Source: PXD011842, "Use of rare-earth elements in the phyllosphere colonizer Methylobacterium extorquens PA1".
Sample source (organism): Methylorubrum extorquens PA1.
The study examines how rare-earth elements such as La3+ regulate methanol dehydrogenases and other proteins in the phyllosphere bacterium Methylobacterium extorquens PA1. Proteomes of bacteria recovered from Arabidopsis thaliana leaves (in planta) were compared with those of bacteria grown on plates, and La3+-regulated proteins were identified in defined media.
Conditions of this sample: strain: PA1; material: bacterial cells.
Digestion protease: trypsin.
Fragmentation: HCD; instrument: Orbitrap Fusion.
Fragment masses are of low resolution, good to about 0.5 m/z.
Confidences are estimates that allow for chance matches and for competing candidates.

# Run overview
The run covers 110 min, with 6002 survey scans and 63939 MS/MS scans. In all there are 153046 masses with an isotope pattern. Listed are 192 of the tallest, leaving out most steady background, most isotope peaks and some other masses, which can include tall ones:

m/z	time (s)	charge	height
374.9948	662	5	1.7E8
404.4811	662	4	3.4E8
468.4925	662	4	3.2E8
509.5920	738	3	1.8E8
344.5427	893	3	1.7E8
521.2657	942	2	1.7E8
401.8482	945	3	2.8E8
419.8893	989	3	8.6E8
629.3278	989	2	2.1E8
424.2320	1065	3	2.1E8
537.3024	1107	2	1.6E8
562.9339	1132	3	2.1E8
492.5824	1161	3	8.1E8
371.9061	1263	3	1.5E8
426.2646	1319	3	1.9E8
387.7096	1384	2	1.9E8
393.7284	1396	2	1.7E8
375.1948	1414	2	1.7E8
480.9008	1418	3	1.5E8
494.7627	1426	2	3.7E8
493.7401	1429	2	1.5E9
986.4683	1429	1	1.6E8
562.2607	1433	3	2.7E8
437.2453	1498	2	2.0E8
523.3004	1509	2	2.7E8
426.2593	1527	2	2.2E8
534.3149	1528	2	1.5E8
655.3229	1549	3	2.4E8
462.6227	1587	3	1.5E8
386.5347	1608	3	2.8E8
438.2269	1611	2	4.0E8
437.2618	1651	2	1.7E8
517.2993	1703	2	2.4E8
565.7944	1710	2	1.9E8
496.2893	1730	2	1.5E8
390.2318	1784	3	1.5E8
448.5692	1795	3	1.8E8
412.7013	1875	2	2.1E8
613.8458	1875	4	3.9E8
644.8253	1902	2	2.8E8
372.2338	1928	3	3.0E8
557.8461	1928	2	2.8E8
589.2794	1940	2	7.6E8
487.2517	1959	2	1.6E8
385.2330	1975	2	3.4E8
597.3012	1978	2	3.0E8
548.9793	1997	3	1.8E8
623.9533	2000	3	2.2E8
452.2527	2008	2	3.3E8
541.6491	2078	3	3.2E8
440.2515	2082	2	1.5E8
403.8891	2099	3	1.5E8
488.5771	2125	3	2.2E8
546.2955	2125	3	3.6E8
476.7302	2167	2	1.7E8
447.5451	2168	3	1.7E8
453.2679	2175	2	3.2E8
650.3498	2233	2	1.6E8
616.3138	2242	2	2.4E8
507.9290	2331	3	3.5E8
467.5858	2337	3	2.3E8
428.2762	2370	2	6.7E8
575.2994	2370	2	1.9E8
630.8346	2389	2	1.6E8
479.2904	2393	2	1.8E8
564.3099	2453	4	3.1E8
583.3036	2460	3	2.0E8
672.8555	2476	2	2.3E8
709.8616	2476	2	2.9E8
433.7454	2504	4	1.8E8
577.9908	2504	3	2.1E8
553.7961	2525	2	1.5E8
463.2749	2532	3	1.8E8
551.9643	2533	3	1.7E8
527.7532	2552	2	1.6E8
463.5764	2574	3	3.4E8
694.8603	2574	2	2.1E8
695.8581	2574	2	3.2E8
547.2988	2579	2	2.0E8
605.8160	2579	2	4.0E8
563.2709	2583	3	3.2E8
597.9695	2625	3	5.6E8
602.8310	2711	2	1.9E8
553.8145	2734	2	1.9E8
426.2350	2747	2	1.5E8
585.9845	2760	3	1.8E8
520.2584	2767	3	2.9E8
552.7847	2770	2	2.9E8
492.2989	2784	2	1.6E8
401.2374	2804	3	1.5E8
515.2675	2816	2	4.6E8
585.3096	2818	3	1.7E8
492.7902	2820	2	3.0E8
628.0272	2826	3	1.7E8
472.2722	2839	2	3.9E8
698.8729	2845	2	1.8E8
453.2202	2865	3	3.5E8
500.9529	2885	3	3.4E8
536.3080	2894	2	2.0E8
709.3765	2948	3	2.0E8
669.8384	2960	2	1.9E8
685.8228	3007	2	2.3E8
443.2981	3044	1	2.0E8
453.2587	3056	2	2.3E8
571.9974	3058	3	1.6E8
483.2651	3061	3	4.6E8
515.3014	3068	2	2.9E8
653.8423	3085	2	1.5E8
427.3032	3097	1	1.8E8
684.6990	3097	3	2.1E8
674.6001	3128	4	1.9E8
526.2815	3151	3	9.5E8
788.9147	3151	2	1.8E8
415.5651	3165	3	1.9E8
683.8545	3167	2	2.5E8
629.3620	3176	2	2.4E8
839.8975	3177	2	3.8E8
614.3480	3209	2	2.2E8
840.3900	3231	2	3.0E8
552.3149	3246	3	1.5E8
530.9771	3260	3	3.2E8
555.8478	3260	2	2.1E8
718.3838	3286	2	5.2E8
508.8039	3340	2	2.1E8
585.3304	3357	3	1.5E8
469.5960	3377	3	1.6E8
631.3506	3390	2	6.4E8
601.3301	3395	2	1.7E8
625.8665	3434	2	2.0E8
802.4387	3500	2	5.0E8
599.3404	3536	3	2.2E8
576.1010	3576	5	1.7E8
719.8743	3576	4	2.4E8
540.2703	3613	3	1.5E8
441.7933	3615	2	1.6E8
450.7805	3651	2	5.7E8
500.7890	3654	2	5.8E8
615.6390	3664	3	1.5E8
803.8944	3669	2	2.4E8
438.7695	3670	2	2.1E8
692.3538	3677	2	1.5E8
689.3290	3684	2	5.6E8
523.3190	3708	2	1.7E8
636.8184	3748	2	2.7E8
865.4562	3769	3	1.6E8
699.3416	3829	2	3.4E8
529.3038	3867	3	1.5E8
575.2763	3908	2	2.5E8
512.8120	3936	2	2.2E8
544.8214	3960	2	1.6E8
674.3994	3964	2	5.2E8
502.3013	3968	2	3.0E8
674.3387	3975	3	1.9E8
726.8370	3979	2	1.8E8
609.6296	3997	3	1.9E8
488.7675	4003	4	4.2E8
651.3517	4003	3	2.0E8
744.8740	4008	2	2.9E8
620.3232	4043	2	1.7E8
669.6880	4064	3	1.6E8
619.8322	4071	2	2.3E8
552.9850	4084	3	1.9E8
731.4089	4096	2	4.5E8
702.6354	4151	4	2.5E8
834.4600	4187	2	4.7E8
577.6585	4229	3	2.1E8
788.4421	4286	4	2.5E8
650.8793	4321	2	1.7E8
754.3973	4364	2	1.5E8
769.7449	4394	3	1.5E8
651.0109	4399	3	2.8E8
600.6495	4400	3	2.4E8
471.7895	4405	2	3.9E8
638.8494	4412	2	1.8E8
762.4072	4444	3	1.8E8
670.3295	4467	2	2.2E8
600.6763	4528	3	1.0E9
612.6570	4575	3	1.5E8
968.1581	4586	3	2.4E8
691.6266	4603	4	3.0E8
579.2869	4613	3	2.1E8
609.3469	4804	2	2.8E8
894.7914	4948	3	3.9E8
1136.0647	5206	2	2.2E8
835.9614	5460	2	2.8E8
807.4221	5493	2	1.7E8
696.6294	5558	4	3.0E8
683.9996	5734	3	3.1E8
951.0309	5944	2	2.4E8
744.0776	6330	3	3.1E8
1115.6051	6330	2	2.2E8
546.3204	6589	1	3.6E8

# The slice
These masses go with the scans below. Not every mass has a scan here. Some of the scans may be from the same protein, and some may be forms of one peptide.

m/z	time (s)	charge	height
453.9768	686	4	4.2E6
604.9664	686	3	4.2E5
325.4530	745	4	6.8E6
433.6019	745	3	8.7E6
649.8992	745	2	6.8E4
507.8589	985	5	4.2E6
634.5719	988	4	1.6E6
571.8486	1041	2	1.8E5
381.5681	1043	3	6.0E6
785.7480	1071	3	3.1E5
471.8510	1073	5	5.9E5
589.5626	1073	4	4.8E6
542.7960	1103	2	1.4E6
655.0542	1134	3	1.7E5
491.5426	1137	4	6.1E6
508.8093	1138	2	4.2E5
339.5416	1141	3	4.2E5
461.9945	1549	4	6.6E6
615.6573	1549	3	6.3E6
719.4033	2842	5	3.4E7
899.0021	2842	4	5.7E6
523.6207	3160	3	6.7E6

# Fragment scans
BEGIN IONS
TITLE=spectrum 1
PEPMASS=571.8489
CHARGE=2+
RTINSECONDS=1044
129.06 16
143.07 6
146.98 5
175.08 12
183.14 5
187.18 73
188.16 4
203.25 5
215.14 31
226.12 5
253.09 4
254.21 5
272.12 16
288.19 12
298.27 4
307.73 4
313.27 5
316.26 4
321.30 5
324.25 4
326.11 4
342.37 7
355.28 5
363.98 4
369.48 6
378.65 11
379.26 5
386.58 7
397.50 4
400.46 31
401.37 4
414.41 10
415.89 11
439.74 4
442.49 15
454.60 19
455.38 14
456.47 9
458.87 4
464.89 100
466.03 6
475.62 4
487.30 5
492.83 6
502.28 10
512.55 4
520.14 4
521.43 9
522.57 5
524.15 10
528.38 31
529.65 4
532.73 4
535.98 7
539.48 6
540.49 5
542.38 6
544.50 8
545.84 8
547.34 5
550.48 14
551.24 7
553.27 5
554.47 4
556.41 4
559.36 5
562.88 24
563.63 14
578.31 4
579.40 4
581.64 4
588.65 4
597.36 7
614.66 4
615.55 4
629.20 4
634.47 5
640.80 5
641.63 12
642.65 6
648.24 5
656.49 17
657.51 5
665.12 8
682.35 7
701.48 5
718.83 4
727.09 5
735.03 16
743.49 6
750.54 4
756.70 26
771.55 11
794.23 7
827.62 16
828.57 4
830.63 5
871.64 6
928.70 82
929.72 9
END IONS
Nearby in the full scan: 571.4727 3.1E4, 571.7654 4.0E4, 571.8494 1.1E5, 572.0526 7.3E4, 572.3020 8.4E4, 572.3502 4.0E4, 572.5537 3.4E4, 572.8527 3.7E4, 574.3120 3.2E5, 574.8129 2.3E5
Matched peaks: [(175.08, "y1 +R"), (272.12, "y2 +P"), (400.46, "y3 +K"), (528.38, "y4 +K"), (641.63, "y5 +I"), (756.70, "y6 +D"), (827.62, "y7 +A"), (414.41, "y7²⁺"), (928.70, "y8 +T"), (464.89, "y8²⁺"), (521.43, "y9²⁺ +I"), (215.14, "b2 +TI"), (316.26, "b3 +T"), (502.28, "b5 +AD"), (615.55, "b6 +I"), (743.49, "b7 +K"), (871.64, "b8 +K"), (254.21, "y2-H2O"), (298.27, "b3-H2O"), (597.36, "b6-H2O"), (187.18, "a2"), (288.19, "a3"), (562.88, "precursor-H2O²⁺"), (401.37, "y3 13C"), (642.65, "y5 13C"), (828.57, "y7 13C"), (929.72, "y8 13C")]
Best match: TITADIKKPR
ID confidence: 99%
Could also be: none close
Source protein: Translation initiation factor IF-2 (infB, B7KQJ8, Methylorubrum extorquens)

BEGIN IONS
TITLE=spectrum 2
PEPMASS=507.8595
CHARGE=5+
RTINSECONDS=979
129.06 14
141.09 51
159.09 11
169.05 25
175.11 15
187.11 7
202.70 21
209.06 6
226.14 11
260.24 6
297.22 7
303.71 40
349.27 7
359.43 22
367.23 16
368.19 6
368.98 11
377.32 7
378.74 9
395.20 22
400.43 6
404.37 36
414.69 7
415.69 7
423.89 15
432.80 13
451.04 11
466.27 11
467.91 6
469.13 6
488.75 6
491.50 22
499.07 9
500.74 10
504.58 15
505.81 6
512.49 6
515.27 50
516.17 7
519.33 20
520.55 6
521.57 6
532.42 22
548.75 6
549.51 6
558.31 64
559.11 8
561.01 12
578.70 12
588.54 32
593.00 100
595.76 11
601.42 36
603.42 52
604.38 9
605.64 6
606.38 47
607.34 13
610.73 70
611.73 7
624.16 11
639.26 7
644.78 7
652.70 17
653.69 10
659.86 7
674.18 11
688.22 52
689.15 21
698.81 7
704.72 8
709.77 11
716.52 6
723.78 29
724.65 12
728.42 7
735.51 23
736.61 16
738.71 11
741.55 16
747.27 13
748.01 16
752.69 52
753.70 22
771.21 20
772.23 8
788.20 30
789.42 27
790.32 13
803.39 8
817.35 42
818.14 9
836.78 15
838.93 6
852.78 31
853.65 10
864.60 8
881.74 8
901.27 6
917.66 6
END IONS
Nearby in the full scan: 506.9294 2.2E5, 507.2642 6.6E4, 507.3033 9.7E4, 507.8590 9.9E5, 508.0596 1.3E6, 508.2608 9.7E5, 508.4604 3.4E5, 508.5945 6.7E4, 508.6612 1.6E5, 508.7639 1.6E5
Matched peaks: [(175.11, "y1 +R"), (404.37, "y3 +TK"), (519.33, "y4 +D"), (606.38, "y5 +S"), (735.51, "y6 +E"), (864.60, "y7 +E"), (716.52, "y14²⁺"), (226.14, "b3 +PAG"), (297.22, "b4 +A"), (515.27, "b19³⁺"), (836.78, "b20²⁺ +E"), (558.31, "b20³⁺"), (901.27, "b21²⁺ +E"), (141.09, "a2"), (303.71, "y5²⁺ or y2"), (601.42, "b14²⁺ or b21³⁺"), (504.58, "precursor-H2O⁵⁺"), (607.34, "y5 13C")]
Best match: PAGAGAAARPAGRPGAAAAEEESDTKR
ID confidence: 99%
Could also be: none close
Source protein: Translation initiation factor IF-2 (infB, B7KQJ8, Methylorubrum extorquens)

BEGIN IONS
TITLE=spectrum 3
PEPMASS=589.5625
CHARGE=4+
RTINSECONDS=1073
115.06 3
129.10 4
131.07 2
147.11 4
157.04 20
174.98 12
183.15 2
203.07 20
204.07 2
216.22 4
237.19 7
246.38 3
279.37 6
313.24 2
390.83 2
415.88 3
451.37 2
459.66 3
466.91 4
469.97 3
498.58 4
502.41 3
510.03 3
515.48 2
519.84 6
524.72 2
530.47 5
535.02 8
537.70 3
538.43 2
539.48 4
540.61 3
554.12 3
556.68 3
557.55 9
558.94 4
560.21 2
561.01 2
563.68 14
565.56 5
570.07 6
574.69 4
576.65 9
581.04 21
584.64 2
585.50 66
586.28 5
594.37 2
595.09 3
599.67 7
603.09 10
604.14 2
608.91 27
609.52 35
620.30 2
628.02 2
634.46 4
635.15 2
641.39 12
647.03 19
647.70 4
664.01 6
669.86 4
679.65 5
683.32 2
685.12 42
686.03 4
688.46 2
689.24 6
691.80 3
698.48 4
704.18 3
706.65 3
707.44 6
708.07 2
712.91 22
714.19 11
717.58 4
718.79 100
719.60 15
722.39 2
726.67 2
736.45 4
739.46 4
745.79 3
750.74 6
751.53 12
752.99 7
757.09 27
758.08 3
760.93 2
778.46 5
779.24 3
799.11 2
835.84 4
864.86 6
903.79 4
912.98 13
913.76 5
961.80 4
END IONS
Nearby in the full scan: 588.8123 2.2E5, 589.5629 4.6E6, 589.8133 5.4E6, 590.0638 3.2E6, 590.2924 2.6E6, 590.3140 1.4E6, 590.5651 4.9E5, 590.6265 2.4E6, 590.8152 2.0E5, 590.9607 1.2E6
Matched peaks: [(147.11, "y1 +K"), (714.19, "y13²⁺"), (576.65, "y16³⁺ +GDK"), (912.98, "y17²⁺ +P"), (608.91, "y17³⁺"), (647.03, "y18³⁺ +N"), (718.79, "y20³⁺ +TN"), (757.09, "y21³⁺ +D"), (203.07, "b2 +SD"), (174.98, "a2"), (557.55, "y5 or y15³⁺"), (685.12, "y19³⁺ or y6"), (585.50, "precursor-H2O⁴⁺")]
Best match: SDTNNPGDKTQTRAPSKPLTVK
ID confidence: 99%
Could also be: none close
Source protein: Translation initiation factor IF-2 (infB, B7KQJ8, Methylorubrum extorquens)

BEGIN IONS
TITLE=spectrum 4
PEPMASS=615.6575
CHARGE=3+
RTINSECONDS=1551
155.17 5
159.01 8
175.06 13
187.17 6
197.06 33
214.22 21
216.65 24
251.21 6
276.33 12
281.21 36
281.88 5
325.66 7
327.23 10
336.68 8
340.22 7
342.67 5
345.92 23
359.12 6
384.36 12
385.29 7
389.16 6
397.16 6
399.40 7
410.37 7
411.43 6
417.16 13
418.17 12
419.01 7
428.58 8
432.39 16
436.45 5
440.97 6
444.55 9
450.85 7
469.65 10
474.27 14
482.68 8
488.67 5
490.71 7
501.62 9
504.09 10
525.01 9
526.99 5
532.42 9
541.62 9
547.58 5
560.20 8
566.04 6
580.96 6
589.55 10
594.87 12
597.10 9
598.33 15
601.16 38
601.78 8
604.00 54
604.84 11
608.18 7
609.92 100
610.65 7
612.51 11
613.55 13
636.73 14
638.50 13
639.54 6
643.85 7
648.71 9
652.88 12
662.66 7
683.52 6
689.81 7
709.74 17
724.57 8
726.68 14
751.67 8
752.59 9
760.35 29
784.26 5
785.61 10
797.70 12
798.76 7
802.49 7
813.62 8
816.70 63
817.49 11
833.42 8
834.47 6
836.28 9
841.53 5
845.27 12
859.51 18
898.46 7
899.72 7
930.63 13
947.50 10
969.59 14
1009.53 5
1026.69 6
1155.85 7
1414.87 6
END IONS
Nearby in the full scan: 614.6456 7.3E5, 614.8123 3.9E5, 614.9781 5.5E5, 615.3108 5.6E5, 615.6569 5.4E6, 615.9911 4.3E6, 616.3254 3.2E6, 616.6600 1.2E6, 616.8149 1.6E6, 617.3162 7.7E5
Matched peaks: [(175.06, "y1 +R"), (276.33, "y2 +T"), (432.39, "y3 +R"), (216.65, "y3²⁺"), (281.21, "y4²⁺ +E"), (345.92, "y5²⁺ +E"), (947.50, "y8 +AGE"), (474.27, "y8²⁺"), (525.01, "y9²⁺ +T"), (652.88, "y12²⁺ +ANA"), (709.74, "y13²⁺ +I"), (760.35, "y14²⁺ +T"), (816.70, "y15²⁺ +L"), (597.10, "y16³⁺ +R"), (214.22, "b2 +GR"), (327.23, "b3 +L"), (541.62, "b5 +TI"), (612.51, "b6 +A"), (726.68, "b7 +N"), (797.70, "b8 +A"), (399.40, "b8²⁺"), (898.46, "b9 +T"), (969.59, "b10 +A"), (1026.69, "b11 +G"), (1155.85, "b12 +E"), (785.61, "b15²⁺ +EER"), (836.28, "b16²⁺ +T"), (802.49, "y6-NH3"), (859.51, "y7-NH3"), (197.06, "b2-NH3"), (609.92, "precursor-H2O³⁺"), (798.76, "b8 13C")]
Best match: GRLTIANATAGEEERTR
ID confidence: 99%
Could also be: none close
Source protein: Translation initiation factor IF-2 (infB, B7KQJ8, Methylorubrum extorquens)

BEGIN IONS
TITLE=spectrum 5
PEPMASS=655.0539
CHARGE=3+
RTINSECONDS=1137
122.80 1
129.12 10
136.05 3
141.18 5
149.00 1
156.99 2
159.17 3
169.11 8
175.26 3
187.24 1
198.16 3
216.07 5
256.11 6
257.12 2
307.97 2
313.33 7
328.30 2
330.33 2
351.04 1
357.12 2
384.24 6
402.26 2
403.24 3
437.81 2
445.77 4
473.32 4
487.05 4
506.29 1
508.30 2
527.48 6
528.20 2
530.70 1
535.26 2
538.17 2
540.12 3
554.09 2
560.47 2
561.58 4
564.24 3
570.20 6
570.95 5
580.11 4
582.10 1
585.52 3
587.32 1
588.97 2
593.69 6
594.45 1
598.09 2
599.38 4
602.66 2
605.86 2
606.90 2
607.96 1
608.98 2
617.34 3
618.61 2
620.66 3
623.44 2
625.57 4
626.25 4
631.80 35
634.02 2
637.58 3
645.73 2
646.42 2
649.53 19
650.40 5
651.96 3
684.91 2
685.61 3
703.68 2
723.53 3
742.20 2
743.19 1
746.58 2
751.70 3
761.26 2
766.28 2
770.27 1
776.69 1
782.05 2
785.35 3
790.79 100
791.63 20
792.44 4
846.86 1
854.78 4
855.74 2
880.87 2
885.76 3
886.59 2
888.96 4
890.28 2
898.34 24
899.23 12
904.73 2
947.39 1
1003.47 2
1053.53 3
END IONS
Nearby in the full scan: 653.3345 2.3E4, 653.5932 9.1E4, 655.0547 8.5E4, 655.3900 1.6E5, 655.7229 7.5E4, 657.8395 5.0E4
Matched peaks: [(175.26, "y1 +R"), (560.47, "y5"), (585.52, "y10²⁺"), (685.61, "y12²⁺ +TV"), (742.20, "y13²⁺ +L"), (790.79, "y14²⁺ +P"), (898.34, "y16²⁺ +SK"), (631.80, "y17³⁺ +P"), (169.11, "b2 +AP"), (384.24, "b4 +SK"), (141.18, "a2"), (649.53, "precursor-H2O³⁺")]
Best match: APSKPLTVKRPVEQGTVR
ID confidence: 99%
Could also be: none close
Source protein: Translation initiation factor IF-2 (infB, B7KQJ8, Methylorubrum extorquens)

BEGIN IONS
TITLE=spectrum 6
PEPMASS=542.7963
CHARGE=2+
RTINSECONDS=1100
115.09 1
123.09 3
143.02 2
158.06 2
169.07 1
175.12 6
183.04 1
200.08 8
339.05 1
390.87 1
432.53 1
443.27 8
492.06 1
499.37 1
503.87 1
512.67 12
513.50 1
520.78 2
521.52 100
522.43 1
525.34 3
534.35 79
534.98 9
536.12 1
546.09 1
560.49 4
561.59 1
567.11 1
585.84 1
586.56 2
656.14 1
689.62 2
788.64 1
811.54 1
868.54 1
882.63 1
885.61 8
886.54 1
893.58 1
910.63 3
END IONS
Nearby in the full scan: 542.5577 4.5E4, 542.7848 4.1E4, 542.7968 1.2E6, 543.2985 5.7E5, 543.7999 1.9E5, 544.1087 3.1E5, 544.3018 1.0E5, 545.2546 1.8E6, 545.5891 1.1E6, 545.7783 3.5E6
Matched peaks: [(175.12, "y1 +R"), (560.49, "y5"), (689.62, "y6 +E"), (885.61, "y8 +PV"), (443.27, "y8²⁺"), (200.08, "b1 +[Carbamyl]-R"), (525.34, "b4 +PVE"), (910.63, "b8"), (158.06, "y1-NH3"), (561.59, "y5 13C"), (886.54, "y8 13C")]
Best match: [Carbamyl]-RPVEQGTVR
ID confidence: 80%
Could also be: none close
Source protein: Translation initiation factor IF-2 (infB, B7KQJ8, Methylorubrum extorquens), if the peptide is right

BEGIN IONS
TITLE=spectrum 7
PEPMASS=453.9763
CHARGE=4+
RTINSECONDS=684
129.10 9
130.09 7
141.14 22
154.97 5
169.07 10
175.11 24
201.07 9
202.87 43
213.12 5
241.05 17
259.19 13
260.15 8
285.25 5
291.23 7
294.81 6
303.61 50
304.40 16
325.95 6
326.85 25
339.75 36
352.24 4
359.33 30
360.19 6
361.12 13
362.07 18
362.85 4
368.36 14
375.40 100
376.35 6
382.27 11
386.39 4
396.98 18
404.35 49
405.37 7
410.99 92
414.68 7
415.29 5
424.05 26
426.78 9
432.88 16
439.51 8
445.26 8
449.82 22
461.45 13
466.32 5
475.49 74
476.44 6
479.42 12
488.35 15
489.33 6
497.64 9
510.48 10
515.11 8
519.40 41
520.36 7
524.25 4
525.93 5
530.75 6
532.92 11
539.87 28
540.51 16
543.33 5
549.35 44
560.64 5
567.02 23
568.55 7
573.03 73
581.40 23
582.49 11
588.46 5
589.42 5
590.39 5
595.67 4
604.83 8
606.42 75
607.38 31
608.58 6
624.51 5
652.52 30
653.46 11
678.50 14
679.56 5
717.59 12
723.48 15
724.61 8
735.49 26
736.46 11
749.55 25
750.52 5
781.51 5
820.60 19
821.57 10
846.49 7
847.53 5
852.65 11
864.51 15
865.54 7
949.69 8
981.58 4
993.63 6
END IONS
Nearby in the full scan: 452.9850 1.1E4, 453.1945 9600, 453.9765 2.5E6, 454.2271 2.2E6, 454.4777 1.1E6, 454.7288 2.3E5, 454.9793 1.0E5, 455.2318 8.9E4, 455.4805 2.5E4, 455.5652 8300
Relative to scan 2, the neutral mass is about 722.39 Da lighter. Shared peaks include scan 2's y1, y3, y4, y5, y6 and y7. Moved by the same mass, divided by the ion's charge: that scan's b20²⁺ to 475.49 (b11²⁺ here), b21²⁺ to 539.87 (b12²⁺ here).
Matched peaks: [(175.11, "y1 +R"), (404.35, "y3 +TK"), (202.87, "y3²⁺"), (519.40, "y4 +D"), (606.42, "y5 +S"), (735.49, "y6 +E"), (368.36, "y6²⁺"), (864.51, "y7 +E"), (432.88, "y7²⁺"), (993.63, "y8 +E"), (532.92, "y9²⁺ +A"), (568.55, "y10²⁺ +A"), (549.35, "y16³⁺"), (573.03, "y17³⁺ +A"), (382.27, "b4"), (479.42, "b5 +P"), (678.50, "b8 +GAA"), (339.75, "b8²⁺"), (749.55, "b9 +A"), (375.40, "b9²⁺"), (820.60, "b10 +A"), (410.99, "b10²⁺"), (949.69, "b11 +E"), (475.49, "b11²⁺"), (539.87, "b12²⁺ +E"), (386.39, "y3-H2O"), (588.46, "y5-H2O"), (846.49, "y7-H2O"), (461.45, "b5-H2O"), (141.14, "a2"), (449.82, "precursor-H2O⁴⁺"), (405.37, "y3 13C"), (520.36, "y4 13C"), (679.56, "b8 13C"), (736.46, "y6 13C"), (750.52, "b9 13C"), (821.57, "b10 13C"), (865.54, "y7 13C")]
Best match: PAGRPGAAAAEEESDTKR
ID confidence: 99%
Could also be: none close
Source protein: Translation initiation factor IF-2 (infB, B7KQJ8, Methylorubrum extorquens)

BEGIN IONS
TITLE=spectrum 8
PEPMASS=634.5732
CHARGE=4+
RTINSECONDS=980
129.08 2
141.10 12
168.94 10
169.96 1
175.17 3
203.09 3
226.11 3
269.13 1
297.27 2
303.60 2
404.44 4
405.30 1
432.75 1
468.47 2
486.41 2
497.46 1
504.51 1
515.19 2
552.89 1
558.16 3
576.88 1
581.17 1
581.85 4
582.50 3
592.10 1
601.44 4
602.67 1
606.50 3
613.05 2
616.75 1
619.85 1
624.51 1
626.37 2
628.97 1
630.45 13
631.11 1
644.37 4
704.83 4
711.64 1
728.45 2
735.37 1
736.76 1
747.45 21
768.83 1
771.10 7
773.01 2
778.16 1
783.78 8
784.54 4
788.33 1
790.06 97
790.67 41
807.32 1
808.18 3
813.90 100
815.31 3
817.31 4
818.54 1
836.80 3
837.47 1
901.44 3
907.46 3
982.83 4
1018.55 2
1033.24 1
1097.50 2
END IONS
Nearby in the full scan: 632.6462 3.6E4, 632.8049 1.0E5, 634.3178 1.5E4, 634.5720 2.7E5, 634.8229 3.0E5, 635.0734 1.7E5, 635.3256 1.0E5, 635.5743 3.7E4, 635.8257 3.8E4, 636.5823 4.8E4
The same neutral mass as scan 2, in a different charge state and at about the same time. The peaks in common include scan 2's b3, b4, b20²⁺, y1, y3 and y5.
Matched peaks: [(175.17, "y1 +R"), (404.44, "y3 +TK"), (606.50, "y5 +SD"), (747.45, "y23³⁺"), (790.06, "y25³⁺ +GA"), (168.94, "b2 +PA"), (226.11, "b3 +G"), (297.27, "b4 +A"), (601.44, "b14²⁺"), (836.80, "b20²⁺"), (783.78, "y25-H2O³⁺"), (141.10, "a2"), (813.90, "y26³⁺ or y16-H2O²⁺"), (405.30, "y3 13C")]
Best match: PAGAGAAARPAGRPGAAAAEEESDTKR
ID confidence: 99%
Could also be: none close
Source protein: Translation initiation factor IF-2 (infB, B7KQJ8, Methylorubrum extorquens)

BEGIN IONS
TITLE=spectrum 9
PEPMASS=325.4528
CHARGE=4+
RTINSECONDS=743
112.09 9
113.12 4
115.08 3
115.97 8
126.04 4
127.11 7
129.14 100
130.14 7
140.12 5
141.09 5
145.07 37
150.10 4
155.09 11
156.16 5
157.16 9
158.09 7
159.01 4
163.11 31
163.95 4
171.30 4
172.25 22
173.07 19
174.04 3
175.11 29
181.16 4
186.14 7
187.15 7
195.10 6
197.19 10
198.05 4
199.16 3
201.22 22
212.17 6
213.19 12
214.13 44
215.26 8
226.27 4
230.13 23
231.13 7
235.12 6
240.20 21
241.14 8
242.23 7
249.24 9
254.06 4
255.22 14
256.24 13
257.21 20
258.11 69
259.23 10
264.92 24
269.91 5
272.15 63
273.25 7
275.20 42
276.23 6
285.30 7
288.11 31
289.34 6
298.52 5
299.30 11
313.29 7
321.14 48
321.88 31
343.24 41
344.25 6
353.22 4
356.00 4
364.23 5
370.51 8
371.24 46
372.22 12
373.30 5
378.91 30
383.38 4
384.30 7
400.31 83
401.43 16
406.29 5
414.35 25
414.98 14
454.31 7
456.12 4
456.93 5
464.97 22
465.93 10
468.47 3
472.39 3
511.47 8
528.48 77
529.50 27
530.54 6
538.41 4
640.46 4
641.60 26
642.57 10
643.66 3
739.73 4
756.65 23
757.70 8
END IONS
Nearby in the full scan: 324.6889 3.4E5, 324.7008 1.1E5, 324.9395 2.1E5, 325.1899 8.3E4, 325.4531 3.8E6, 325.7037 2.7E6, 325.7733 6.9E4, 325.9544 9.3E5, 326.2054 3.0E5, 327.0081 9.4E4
Compared with scan 1, this peptide measures about 156.10 Da heavier. Recurring here: that scan's y1, y2, y3, y4, y5, y7²⁺ and y8²⁺. Shifted by that mass: that scan's b2 to 371.24 (b3 here), b3 to 472.39 (b4 here).
Matched peaks: [(175.11, "y1 +R"), (272.15, "y2 +P"), (400.31, "y3 +K"), (528.48, "y4 +K"), (264.92, "y4²⁺"), (641.60, "y5 +I"), (378.91, "y6²⁺ +D"), (414.35, "y7²⁺ +A"), (464.97, "y8²⁺ +T"), (258.11, "b2 +RT"), (371.24, "b3 +I"), (472.39, "b4 +T"), (157.16, "y1-H2O"), (240.20, "b2-H2O"), (353.22, "b3-H2O"), (454.31, "b4-H2O"), (129.14, "a1"), (230.13, "a2"), (343.24, "a3"), (372.22, "b3 13C"), (401.43, "y3 13C"), (529.50, "y4 13C"), (642.57, "y5 13C")]
Best match: RTITADIKKPR
ID confidence: 99%
Could also be: none close
Source protein: Translation initiation factor IF-2 (infB, B7KQJ8, Methylorubrum extorquens)

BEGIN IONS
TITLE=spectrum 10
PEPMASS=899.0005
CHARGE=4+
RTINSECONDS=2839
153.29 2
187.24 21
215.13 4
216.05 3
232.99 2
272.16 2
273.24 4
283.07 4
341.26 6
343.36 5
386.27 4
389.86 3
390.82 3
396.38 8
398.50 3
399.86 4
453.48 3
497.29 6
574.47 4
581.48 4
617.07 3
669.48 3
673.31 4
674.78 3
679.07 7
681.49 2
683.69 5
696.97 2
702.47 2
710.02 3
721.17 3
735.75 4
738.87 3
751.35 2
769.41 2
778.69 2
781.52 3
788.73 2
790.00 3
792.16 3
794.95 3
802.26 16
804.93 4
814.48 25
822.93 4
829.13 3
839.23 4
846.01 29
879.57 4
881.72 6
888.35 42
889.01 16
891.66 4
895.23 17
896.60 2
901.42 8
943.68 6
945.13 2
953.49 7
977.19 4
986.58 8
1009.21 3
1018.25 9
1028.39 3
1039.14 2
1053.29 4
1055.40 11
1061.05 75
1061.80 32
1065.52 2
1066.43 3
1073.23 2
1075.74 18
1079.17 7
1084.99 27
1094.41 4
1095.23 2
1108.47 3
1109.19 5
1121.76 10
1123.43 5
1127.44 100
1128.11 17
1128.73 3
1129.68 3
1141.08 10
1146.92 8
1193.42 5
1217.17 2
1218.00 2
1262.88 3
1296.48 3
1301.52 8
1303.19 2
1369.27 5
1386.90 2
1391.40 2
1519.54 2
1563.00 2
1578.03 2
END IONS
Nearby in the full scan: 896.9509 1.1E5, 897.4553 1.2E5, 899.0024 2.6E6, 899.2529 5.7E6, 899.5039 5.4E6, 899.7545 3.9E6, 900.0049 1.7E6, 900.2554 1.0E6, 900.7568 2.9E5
Matched peaks: [(896.60, "y9"), (1061.05, "y33³⁺"), (1127.44, "y36³⁺ +GAA"), (272.16, "b3 +TIG"), (343.36, "b4 +A"), (1519.54, "b33²⁺"), (888.35, "b11-H2O"), (187.24, "a2")]
Best match: TIGAAPGAVAPREPVTAPPPRPASVAPAPTPAARPAGR
ID confidence: 95%
Could also be: none close
Source protein: Translation initiation factor IF-2 (infB, B7KQJ8, Methylorubrum extorquens)

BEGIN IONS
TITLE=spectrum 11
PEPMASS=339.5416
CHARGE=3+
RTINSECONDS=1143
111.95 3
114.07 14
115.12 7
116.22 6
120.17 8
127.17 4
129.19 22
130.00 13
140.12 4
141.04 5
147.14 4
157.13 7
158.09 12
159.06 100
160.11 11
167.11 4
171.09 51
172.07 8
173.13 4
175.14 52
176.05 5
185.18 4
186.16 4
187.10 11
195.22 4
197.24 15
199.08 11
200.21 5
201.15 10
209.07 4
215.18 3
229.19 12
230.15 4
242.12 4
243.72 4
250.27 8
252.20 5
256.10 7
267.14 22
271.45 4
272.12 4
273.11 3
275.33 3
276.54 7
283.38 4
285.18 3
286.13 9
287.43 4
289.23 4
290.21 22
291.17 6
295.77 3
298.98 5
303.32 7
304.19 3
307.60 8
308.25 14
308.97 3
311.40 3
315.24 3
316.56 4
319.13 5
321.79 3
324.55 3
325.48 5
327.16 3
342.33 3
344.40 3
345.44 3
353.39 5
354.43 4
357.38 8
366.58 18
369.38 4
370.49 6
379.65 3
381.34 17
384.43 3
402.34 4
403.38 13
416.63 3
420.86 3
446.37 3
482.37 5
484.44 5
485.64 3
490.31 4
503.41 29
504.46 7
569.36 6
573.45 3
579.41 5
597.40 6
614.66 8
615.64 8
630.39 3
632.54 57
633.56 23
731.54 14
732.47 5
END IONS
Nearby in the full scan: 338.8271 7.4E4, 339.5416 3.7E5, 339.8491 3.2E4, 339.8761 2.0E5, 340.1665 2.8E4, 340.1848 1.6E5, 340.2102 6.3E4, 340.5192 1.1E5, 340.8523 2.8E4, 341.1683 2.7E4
Matched peaks: [(175.14, "y1 +R"), (303.32, "y2 +K"), (402.34, "y3 +V"), (503.41, "y4 +T"), (632.54, "y5 +E"), (731.54, "y6 +V"), (366.58, "y6²⁺"), (187.10, "b2 +SV"), (286.13, "b3 +V"), (158.09, "y1-NH3"), (159.06, "a2"), (504.46, "y4 13C"), (633.56, "y5 13C"), (732.47, "y6 13C")]
Best match: SVVVETVKR
ID confidence: 99%
Could also be: none close
Source protein: Translation initiation factor IF-2 (infB, B7KQJ8, Methylorubrum extorquens)

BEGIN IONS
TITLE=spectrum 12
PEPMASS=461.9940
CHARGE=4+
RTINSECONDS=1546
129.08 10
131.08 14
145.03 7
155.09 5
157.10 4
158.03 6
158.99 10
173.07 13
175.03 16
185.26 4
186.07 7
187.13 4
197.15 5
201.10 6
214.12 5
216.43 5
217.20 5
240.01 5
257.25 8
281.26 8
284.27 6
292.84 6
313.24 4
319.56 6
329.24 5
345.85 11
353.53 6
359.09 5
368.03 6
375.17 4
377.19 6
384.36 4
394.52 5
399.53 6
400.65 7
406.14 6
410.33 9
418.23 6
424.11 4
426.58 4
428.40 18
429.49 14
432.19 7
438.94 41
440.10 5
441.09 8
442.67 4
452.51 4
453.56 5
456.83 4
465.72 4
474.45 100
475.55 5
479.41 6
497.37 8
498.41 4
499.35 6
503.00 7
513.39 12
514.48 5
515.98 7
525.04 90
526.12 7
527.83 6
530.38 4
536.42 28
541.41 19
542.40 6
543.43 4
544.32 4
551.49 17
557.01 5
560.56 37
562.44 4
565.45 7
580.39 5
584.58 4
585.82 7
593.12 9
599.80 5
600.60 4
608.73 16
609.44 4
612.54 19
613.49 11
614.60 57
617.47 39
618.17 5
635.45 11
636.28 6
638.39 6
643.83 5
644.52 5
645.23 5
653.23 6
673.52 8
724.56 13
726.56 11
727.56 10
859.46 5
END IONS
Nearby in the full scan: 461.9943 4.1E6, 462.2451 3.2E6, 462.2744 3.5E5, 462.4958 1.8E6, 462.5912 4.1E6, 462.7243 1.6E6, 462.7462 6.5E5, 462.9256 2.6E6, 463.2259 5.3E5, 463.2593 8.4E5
The same neutral mass as scan 4, at another charge and at about the same time. Shared peaks include scan 4's b5, b6, b7, y5²⁺, y8²⁺ and y9²⁺.
Matched peaks: [(345.85, "y5²⁺"), (438.94, "y7²⁺ +GE"), (474.45, "y8²⁺ +A"), (525.04, "y9²⁺ +T"), (560.56, "y10²⁺ +A"), (617.47, "y11²⁺ +N"), (428.40, "b4"), (541.41, "b5 +I"), (612.54, "b6 +A"), (726.56, "b7 +N"), (551.49, "y10-H2O²⁺"), (441.09, "b9-H2O²⁺"), (410.33, "b4-H2O or y6²⁺"), (542.40, "b5 13C")]
Best match: GRLTIANATAGEEERTR
ID confidence: 99%
Could also be: none close
Source protein: Translation initiation factor IF-2 (infB, B7KQJ8, Methylorubrum extorquens)

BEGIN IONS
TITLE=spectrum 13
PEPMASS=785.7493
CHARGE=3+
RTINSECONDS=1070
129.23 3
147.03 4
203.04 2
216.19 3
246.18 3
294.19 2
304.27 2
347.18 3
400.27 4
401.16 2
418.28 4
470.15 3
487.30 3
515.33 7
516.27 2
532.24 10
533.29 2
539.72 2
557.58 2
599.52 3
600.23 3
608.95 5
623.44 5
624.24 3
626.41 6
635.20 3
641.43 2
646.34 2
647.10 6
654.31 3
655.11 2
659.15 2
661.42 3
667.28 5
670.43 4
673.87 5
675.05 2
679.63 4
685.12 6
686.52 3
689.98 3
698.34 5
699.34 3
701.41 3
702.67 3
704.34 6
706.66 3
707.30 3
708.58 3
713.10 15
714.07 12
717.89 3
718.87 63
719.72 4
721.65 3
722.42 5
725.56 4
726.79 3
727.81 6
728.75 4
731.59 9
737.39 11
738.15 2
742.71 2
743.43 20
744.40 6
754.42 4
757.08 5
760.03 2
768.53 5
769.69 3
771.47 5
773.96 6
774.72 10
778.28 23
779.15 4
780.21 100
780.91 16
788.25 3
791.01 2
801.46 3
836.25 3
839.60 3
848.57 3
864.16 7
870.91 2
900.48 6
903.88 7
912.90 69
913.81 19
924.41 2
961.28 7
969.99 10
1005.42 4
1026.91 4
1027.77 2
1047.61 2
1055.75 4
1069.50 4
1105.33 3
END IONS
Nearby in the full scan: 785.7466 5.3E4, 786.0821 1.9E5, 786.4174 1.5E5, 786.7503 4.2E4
Same neutral mass as scan 3, in a different charge state and at about the same time. The peaks in common include that scan's b2, y1, y17²⁺ and y20³⁺.
Matched peaks: [(147.03, "y1 +K"), (246.18, "y2 +V"), (347.18, "y3 +T"), (778.28, "y14²⁺"), (912.90, "y17²⁺ +PGD"), (969.99, "y18²⁺ +N"), (718.87, "y20³⁺ +TN"), (203.04, "b2 +SD"), (418.28, "b4 +TN"), (532.24, "b5 +N"), (737.39, "b21³⁺"), (533.29, "b5 13C")]
Best match: SDTNNPGDKTQTRAPSKPLTVK
ID confidence: 99%
Could also be: none close
Source protein: Translation initiation factor IF-2 (infB, B7KQJ8, Methylorubrum extorquens)

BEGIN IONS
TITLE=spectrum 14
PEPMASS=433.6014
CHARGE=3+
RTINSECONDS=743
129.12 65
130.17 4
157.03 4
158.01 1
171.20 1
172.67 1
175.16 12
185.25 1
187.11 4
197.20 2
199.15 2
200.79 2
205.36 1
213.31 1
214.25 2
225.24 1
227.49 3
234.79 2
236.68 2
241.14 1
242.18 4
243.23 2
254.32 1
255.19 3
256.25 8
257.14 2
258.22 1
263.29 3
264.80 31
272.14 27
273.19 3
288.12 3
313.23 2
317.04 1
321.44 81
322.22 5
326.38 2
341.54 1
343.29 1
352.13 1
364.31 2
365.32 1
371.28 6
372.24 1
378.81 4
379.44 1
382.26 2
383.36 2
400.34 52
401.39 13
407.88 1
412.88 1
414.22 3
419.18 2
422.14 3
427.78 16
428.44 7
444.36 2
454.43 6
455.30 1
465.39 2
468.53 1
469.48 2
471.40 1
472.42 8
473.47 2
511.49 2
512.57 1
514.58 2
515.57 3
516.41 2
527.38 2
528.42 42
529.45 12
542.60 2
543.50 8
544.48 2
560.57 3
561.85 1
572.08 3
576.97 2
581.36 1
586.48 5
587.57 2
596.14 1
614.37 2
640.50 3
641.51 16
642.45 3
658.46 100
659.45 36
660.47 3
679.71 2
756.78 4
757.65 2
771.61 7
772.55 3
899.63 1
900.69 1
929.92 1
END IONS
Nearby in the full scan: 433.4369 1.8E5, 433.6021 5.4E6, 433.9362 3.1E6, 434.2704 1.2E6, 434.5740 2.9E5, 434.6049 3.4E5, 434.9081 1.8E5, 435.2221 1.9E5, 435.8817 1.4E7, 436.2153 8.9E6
The same neutral mass as scan 9, at another charge and at about the same time. Shared peaks include that scan's b4, y1, y3, y4, y4²⁺, y5, y6²⁺ and y7²⁺.
Matched peaks: [(175.16, "y1 +R"), (400.34, "y3 +KP"), (528.42, "y4 +K"), (264.80, "y4²⁺"), (641.51, "y5 +I"), (321.44, "y5²⁺"), (378.81, "y6²⁺ +D"), (414.22, "y7²⁺ +A"), (572.08, "y10²⁺ +TIT"), (371.28, "b3 +RTI"), (472.42, "b4 +T"), (543.50, "b5 +A"), (658.46, "b6 +D"), (771.61, "b7 +I"), (255.19, "y2-NH3"), (454.43, "b4-H2O"), (129.12, "a1"), (272.14, "y2 or b5²⁺"), (427.78, "precursor-H2O³⁺"), (372.24, "b3 13C"), (401.39, "y3 13C"), (455.30, "b4-H2O 13C"), (473.47, "b4 13C"), (529.45, "y4 13C"), (544.48, "b5 13C"), (642.45, "y5 13C"), (659.45, "b6 13C"), (772.55, "b7 13C")]
Best match: RTITADIKKPR
ID confidence: 99%
Could also be: none close
Source protein: Translation initiation factor IF-2 (infB, B7KQJ8, Methylorubrum extorquens)

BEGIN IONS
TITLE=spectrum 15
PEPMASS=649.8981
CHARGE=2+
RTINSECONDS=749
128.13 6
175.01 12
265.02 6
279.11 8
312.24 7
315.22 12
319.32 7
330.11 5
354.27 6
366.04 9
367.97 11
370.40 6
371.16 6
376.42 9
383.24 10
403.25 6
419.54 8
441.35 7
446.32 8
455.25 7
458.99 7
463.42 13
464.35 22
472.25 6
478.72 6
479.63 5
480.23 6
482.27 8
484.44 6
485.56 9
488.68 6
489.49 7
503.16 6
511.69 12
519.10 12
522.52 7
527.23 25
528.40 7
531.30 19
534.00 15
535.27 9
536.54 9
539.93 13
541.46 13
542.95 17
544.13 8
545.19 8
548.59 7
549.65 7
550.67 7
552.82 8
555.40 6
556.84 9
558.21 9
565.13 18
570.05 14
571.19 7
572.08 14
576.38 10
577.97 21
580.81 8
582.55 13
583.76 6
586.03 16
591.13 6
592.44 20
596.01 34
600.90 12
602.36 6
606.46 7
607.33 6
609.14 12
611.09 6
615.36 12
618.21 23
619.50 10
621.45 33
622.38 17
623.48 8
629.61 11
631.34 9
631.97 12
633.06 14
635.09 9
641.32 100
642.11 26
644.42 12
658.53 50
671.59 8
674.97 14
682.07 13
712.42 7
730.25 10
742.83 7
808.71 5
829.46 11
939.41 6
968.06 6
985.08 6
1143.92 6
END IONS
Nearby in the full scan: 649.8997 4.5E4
Same neutral mass as scan 9, at another charge and at about the same time. Recurring here: scan 9's b4, y1 and y5.
Matched peaks: [(175.01, "y1 +R"), (641.32, "y5"), (472.25, "b4"), (658.53, "b6 +AD"), (383.24, "y3-NH3"), (354.27, "b3-NH3"), (455.25, "b4-NH3")]
Best match: RTITADIKKPR
ID confidence: 90%
Could also be: none close
Source protein: Translation initiation factor IF-2 (infB, B7KQJ8, Methylorubrum extorquens)

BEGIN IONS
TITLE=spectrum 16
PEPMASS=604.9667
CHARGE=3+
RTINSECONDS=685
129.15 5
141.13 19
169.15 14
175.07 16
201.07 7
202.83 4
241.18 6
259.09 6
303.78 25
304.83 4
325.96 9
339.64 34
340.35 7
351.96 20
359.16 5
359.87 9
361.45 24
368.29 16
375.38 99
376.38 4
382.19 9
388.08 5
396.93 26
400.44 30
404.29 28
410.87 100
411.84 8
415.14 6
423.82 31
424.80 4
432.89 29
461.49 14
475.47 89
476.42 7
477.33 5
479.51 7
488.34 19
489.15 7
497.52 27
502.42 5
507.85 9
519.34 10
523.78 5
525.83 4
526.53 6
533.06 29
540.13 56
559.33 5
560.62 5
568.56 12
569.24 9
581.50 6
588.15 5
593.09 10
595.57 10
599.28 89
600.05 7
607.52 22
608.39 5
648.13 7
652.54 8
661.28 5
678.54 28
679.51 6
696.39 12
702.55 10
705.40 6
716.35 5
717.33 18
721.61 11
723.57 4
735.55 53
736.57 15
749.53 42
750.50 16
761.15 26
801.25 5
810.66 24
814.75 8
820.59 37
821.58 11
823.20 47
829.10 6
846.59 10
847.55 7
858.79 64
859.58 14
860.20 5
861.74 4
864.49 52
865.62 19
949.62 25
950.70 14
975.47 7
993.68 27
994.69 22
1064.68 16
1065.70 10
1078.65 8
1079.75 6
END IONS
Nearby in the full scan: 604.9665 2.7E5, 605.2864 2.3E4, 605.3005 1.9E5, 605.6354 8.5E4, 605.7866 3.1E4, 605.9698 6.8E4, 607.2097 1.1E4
The same neutral mass as scan 7, at another charge and at about the same time. The peaks in common include scan 7's y4, y6, y6²⁺, y7, y7²⁺, y8, y9²⁺ and y10²⁺.
Matched peaks: [(404.29, "y3 +TKR"), (202.83, "y3²⁺"), (519.34, "y4 +D"), (303.78, "y5²⁺ +S"), (735.55, "y6 +E"), (368.29, "y6²⁺"), (864.49, "y7 +E"), (432.89, "y7²⁺"), (993.68, "y8 +E"), (497.52, "y8²⁺"), (1064.68, "y9 +A"), (533.06, "y9²⁺"), (568.56, "y10²⁺ +A"), (823.20, "y16²⁺"), (858.79, "y17²⁺ +A"), (169.15, "b2 +PA"), (479.51, "b5 +GRP"), (607.52, "b7 +GA"), (678.54, "b8 +A"), (339.64, "b8²⁺"), (749.53, "b9 +A"), (375.38, "b9²⁺"), (820.59, "b10 +A"), (410.87, "b10²⁺"), (949.62, "b11 +E"), (475.47, "b11²⁺"), (1078.65, "b12 +E"), (540.13, "b12²⁺"), (648.13, "b14²⁺ +ES"), (705.40, "b15²⁺ +D"), (502.42, "y4-NH3"), (461.49, "b5-H2O"), (696.39, "b15-H2O²⁺"), (141.13, "a2"), (595.57, "b13-H2O²⁺ or y11-NH3²⁺"), (599.28, "precursor-H2O³⁺"), (608.39, "b7 13C"), (679.51, "b8 13C"), (736.57, "y6 13C"), (750.50, "b9 13C"), (821.58, "b10 13C"), (865.62, "y7 13C"), (950.70, "b11 13C"), (1065.70, "y9 13C"), (1079.75, "b12 13C")]
Best match: PAGRPGAAAAEEESDTKR
ID confidence: 99%
Could also be: none close
Source protein: Translation initiation factor IF-2 (infB, B7KQJ8, Methylorubrum extorquens)

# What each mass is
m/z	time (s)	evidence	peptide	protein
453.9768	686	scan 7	PAGRPGAAAAEEESDTKR	infB
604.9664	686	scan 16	PAGRPGAAAAEEESDTKR	infB
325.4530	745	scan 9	RTITADIKKPR	infB
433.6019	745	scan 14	RTITADIKKPR	infB
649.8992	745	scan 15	RTITADIKKPR	infB
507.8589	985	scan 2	PAGAGAAARPAGRPGAAAAEEESDTKR	infB
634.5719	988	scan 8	PAGAGAAARPAGRPGAAAAEEESDTKR	infB
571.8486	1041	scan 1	TITADIKKPR	infB
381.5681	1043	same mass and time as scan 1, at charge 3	TITADIKKPR	infB
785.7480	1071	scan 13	SDTNNPGDKTQTRAPSKPLTVK	infB
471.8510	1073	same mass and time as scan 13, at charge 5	SDTNNPGDKTQTRAPSKPLTVK	infB
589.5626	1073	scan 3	SDTNNPGDKTQTRAPSKPLTVK	infB
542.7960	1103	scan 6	[Carbamyl]-RPVEQGTVR (uncertain)	infB, if the peptide is right
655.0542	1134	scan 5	APSKPLTVKRPVEQGTVR	infB
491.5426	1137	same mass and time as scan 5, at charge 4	APSKPLTVKRPVEQGTVR	infB
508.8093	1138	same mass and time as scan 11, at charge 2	SVVVETVKR	infB
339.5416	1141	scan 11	SVVVETVKR	infB
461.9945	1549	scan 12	GRLTIANATAGEEERTR	infB
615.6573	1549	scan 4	GRLTIANATAGEEERTR	infB
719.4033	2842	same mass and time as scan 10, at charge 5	TIGAAPGAVAPREPVTAPPPRPASVAPAPTPAARPAGR	infB
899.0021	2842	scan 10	TIGAAPGAVAPREPVTAPPPRPASVAPAPTPAARPAGR	infB
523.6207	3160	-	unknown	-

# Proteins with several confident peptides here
- Scans 1, 2, 3, 4, 5, 7, 8, 9, 10, 11, 12, 13, 14, 15 and 16: 9 peptides of Translation initiation factor IF-2 (infB, B7KQJ8, Methylorubrum extorquens). These scans cover residues 2-32, 42-50, 52-89, 271-281, 307-333 and 361-377 of its 989 residues. Scan 6 may belong here too.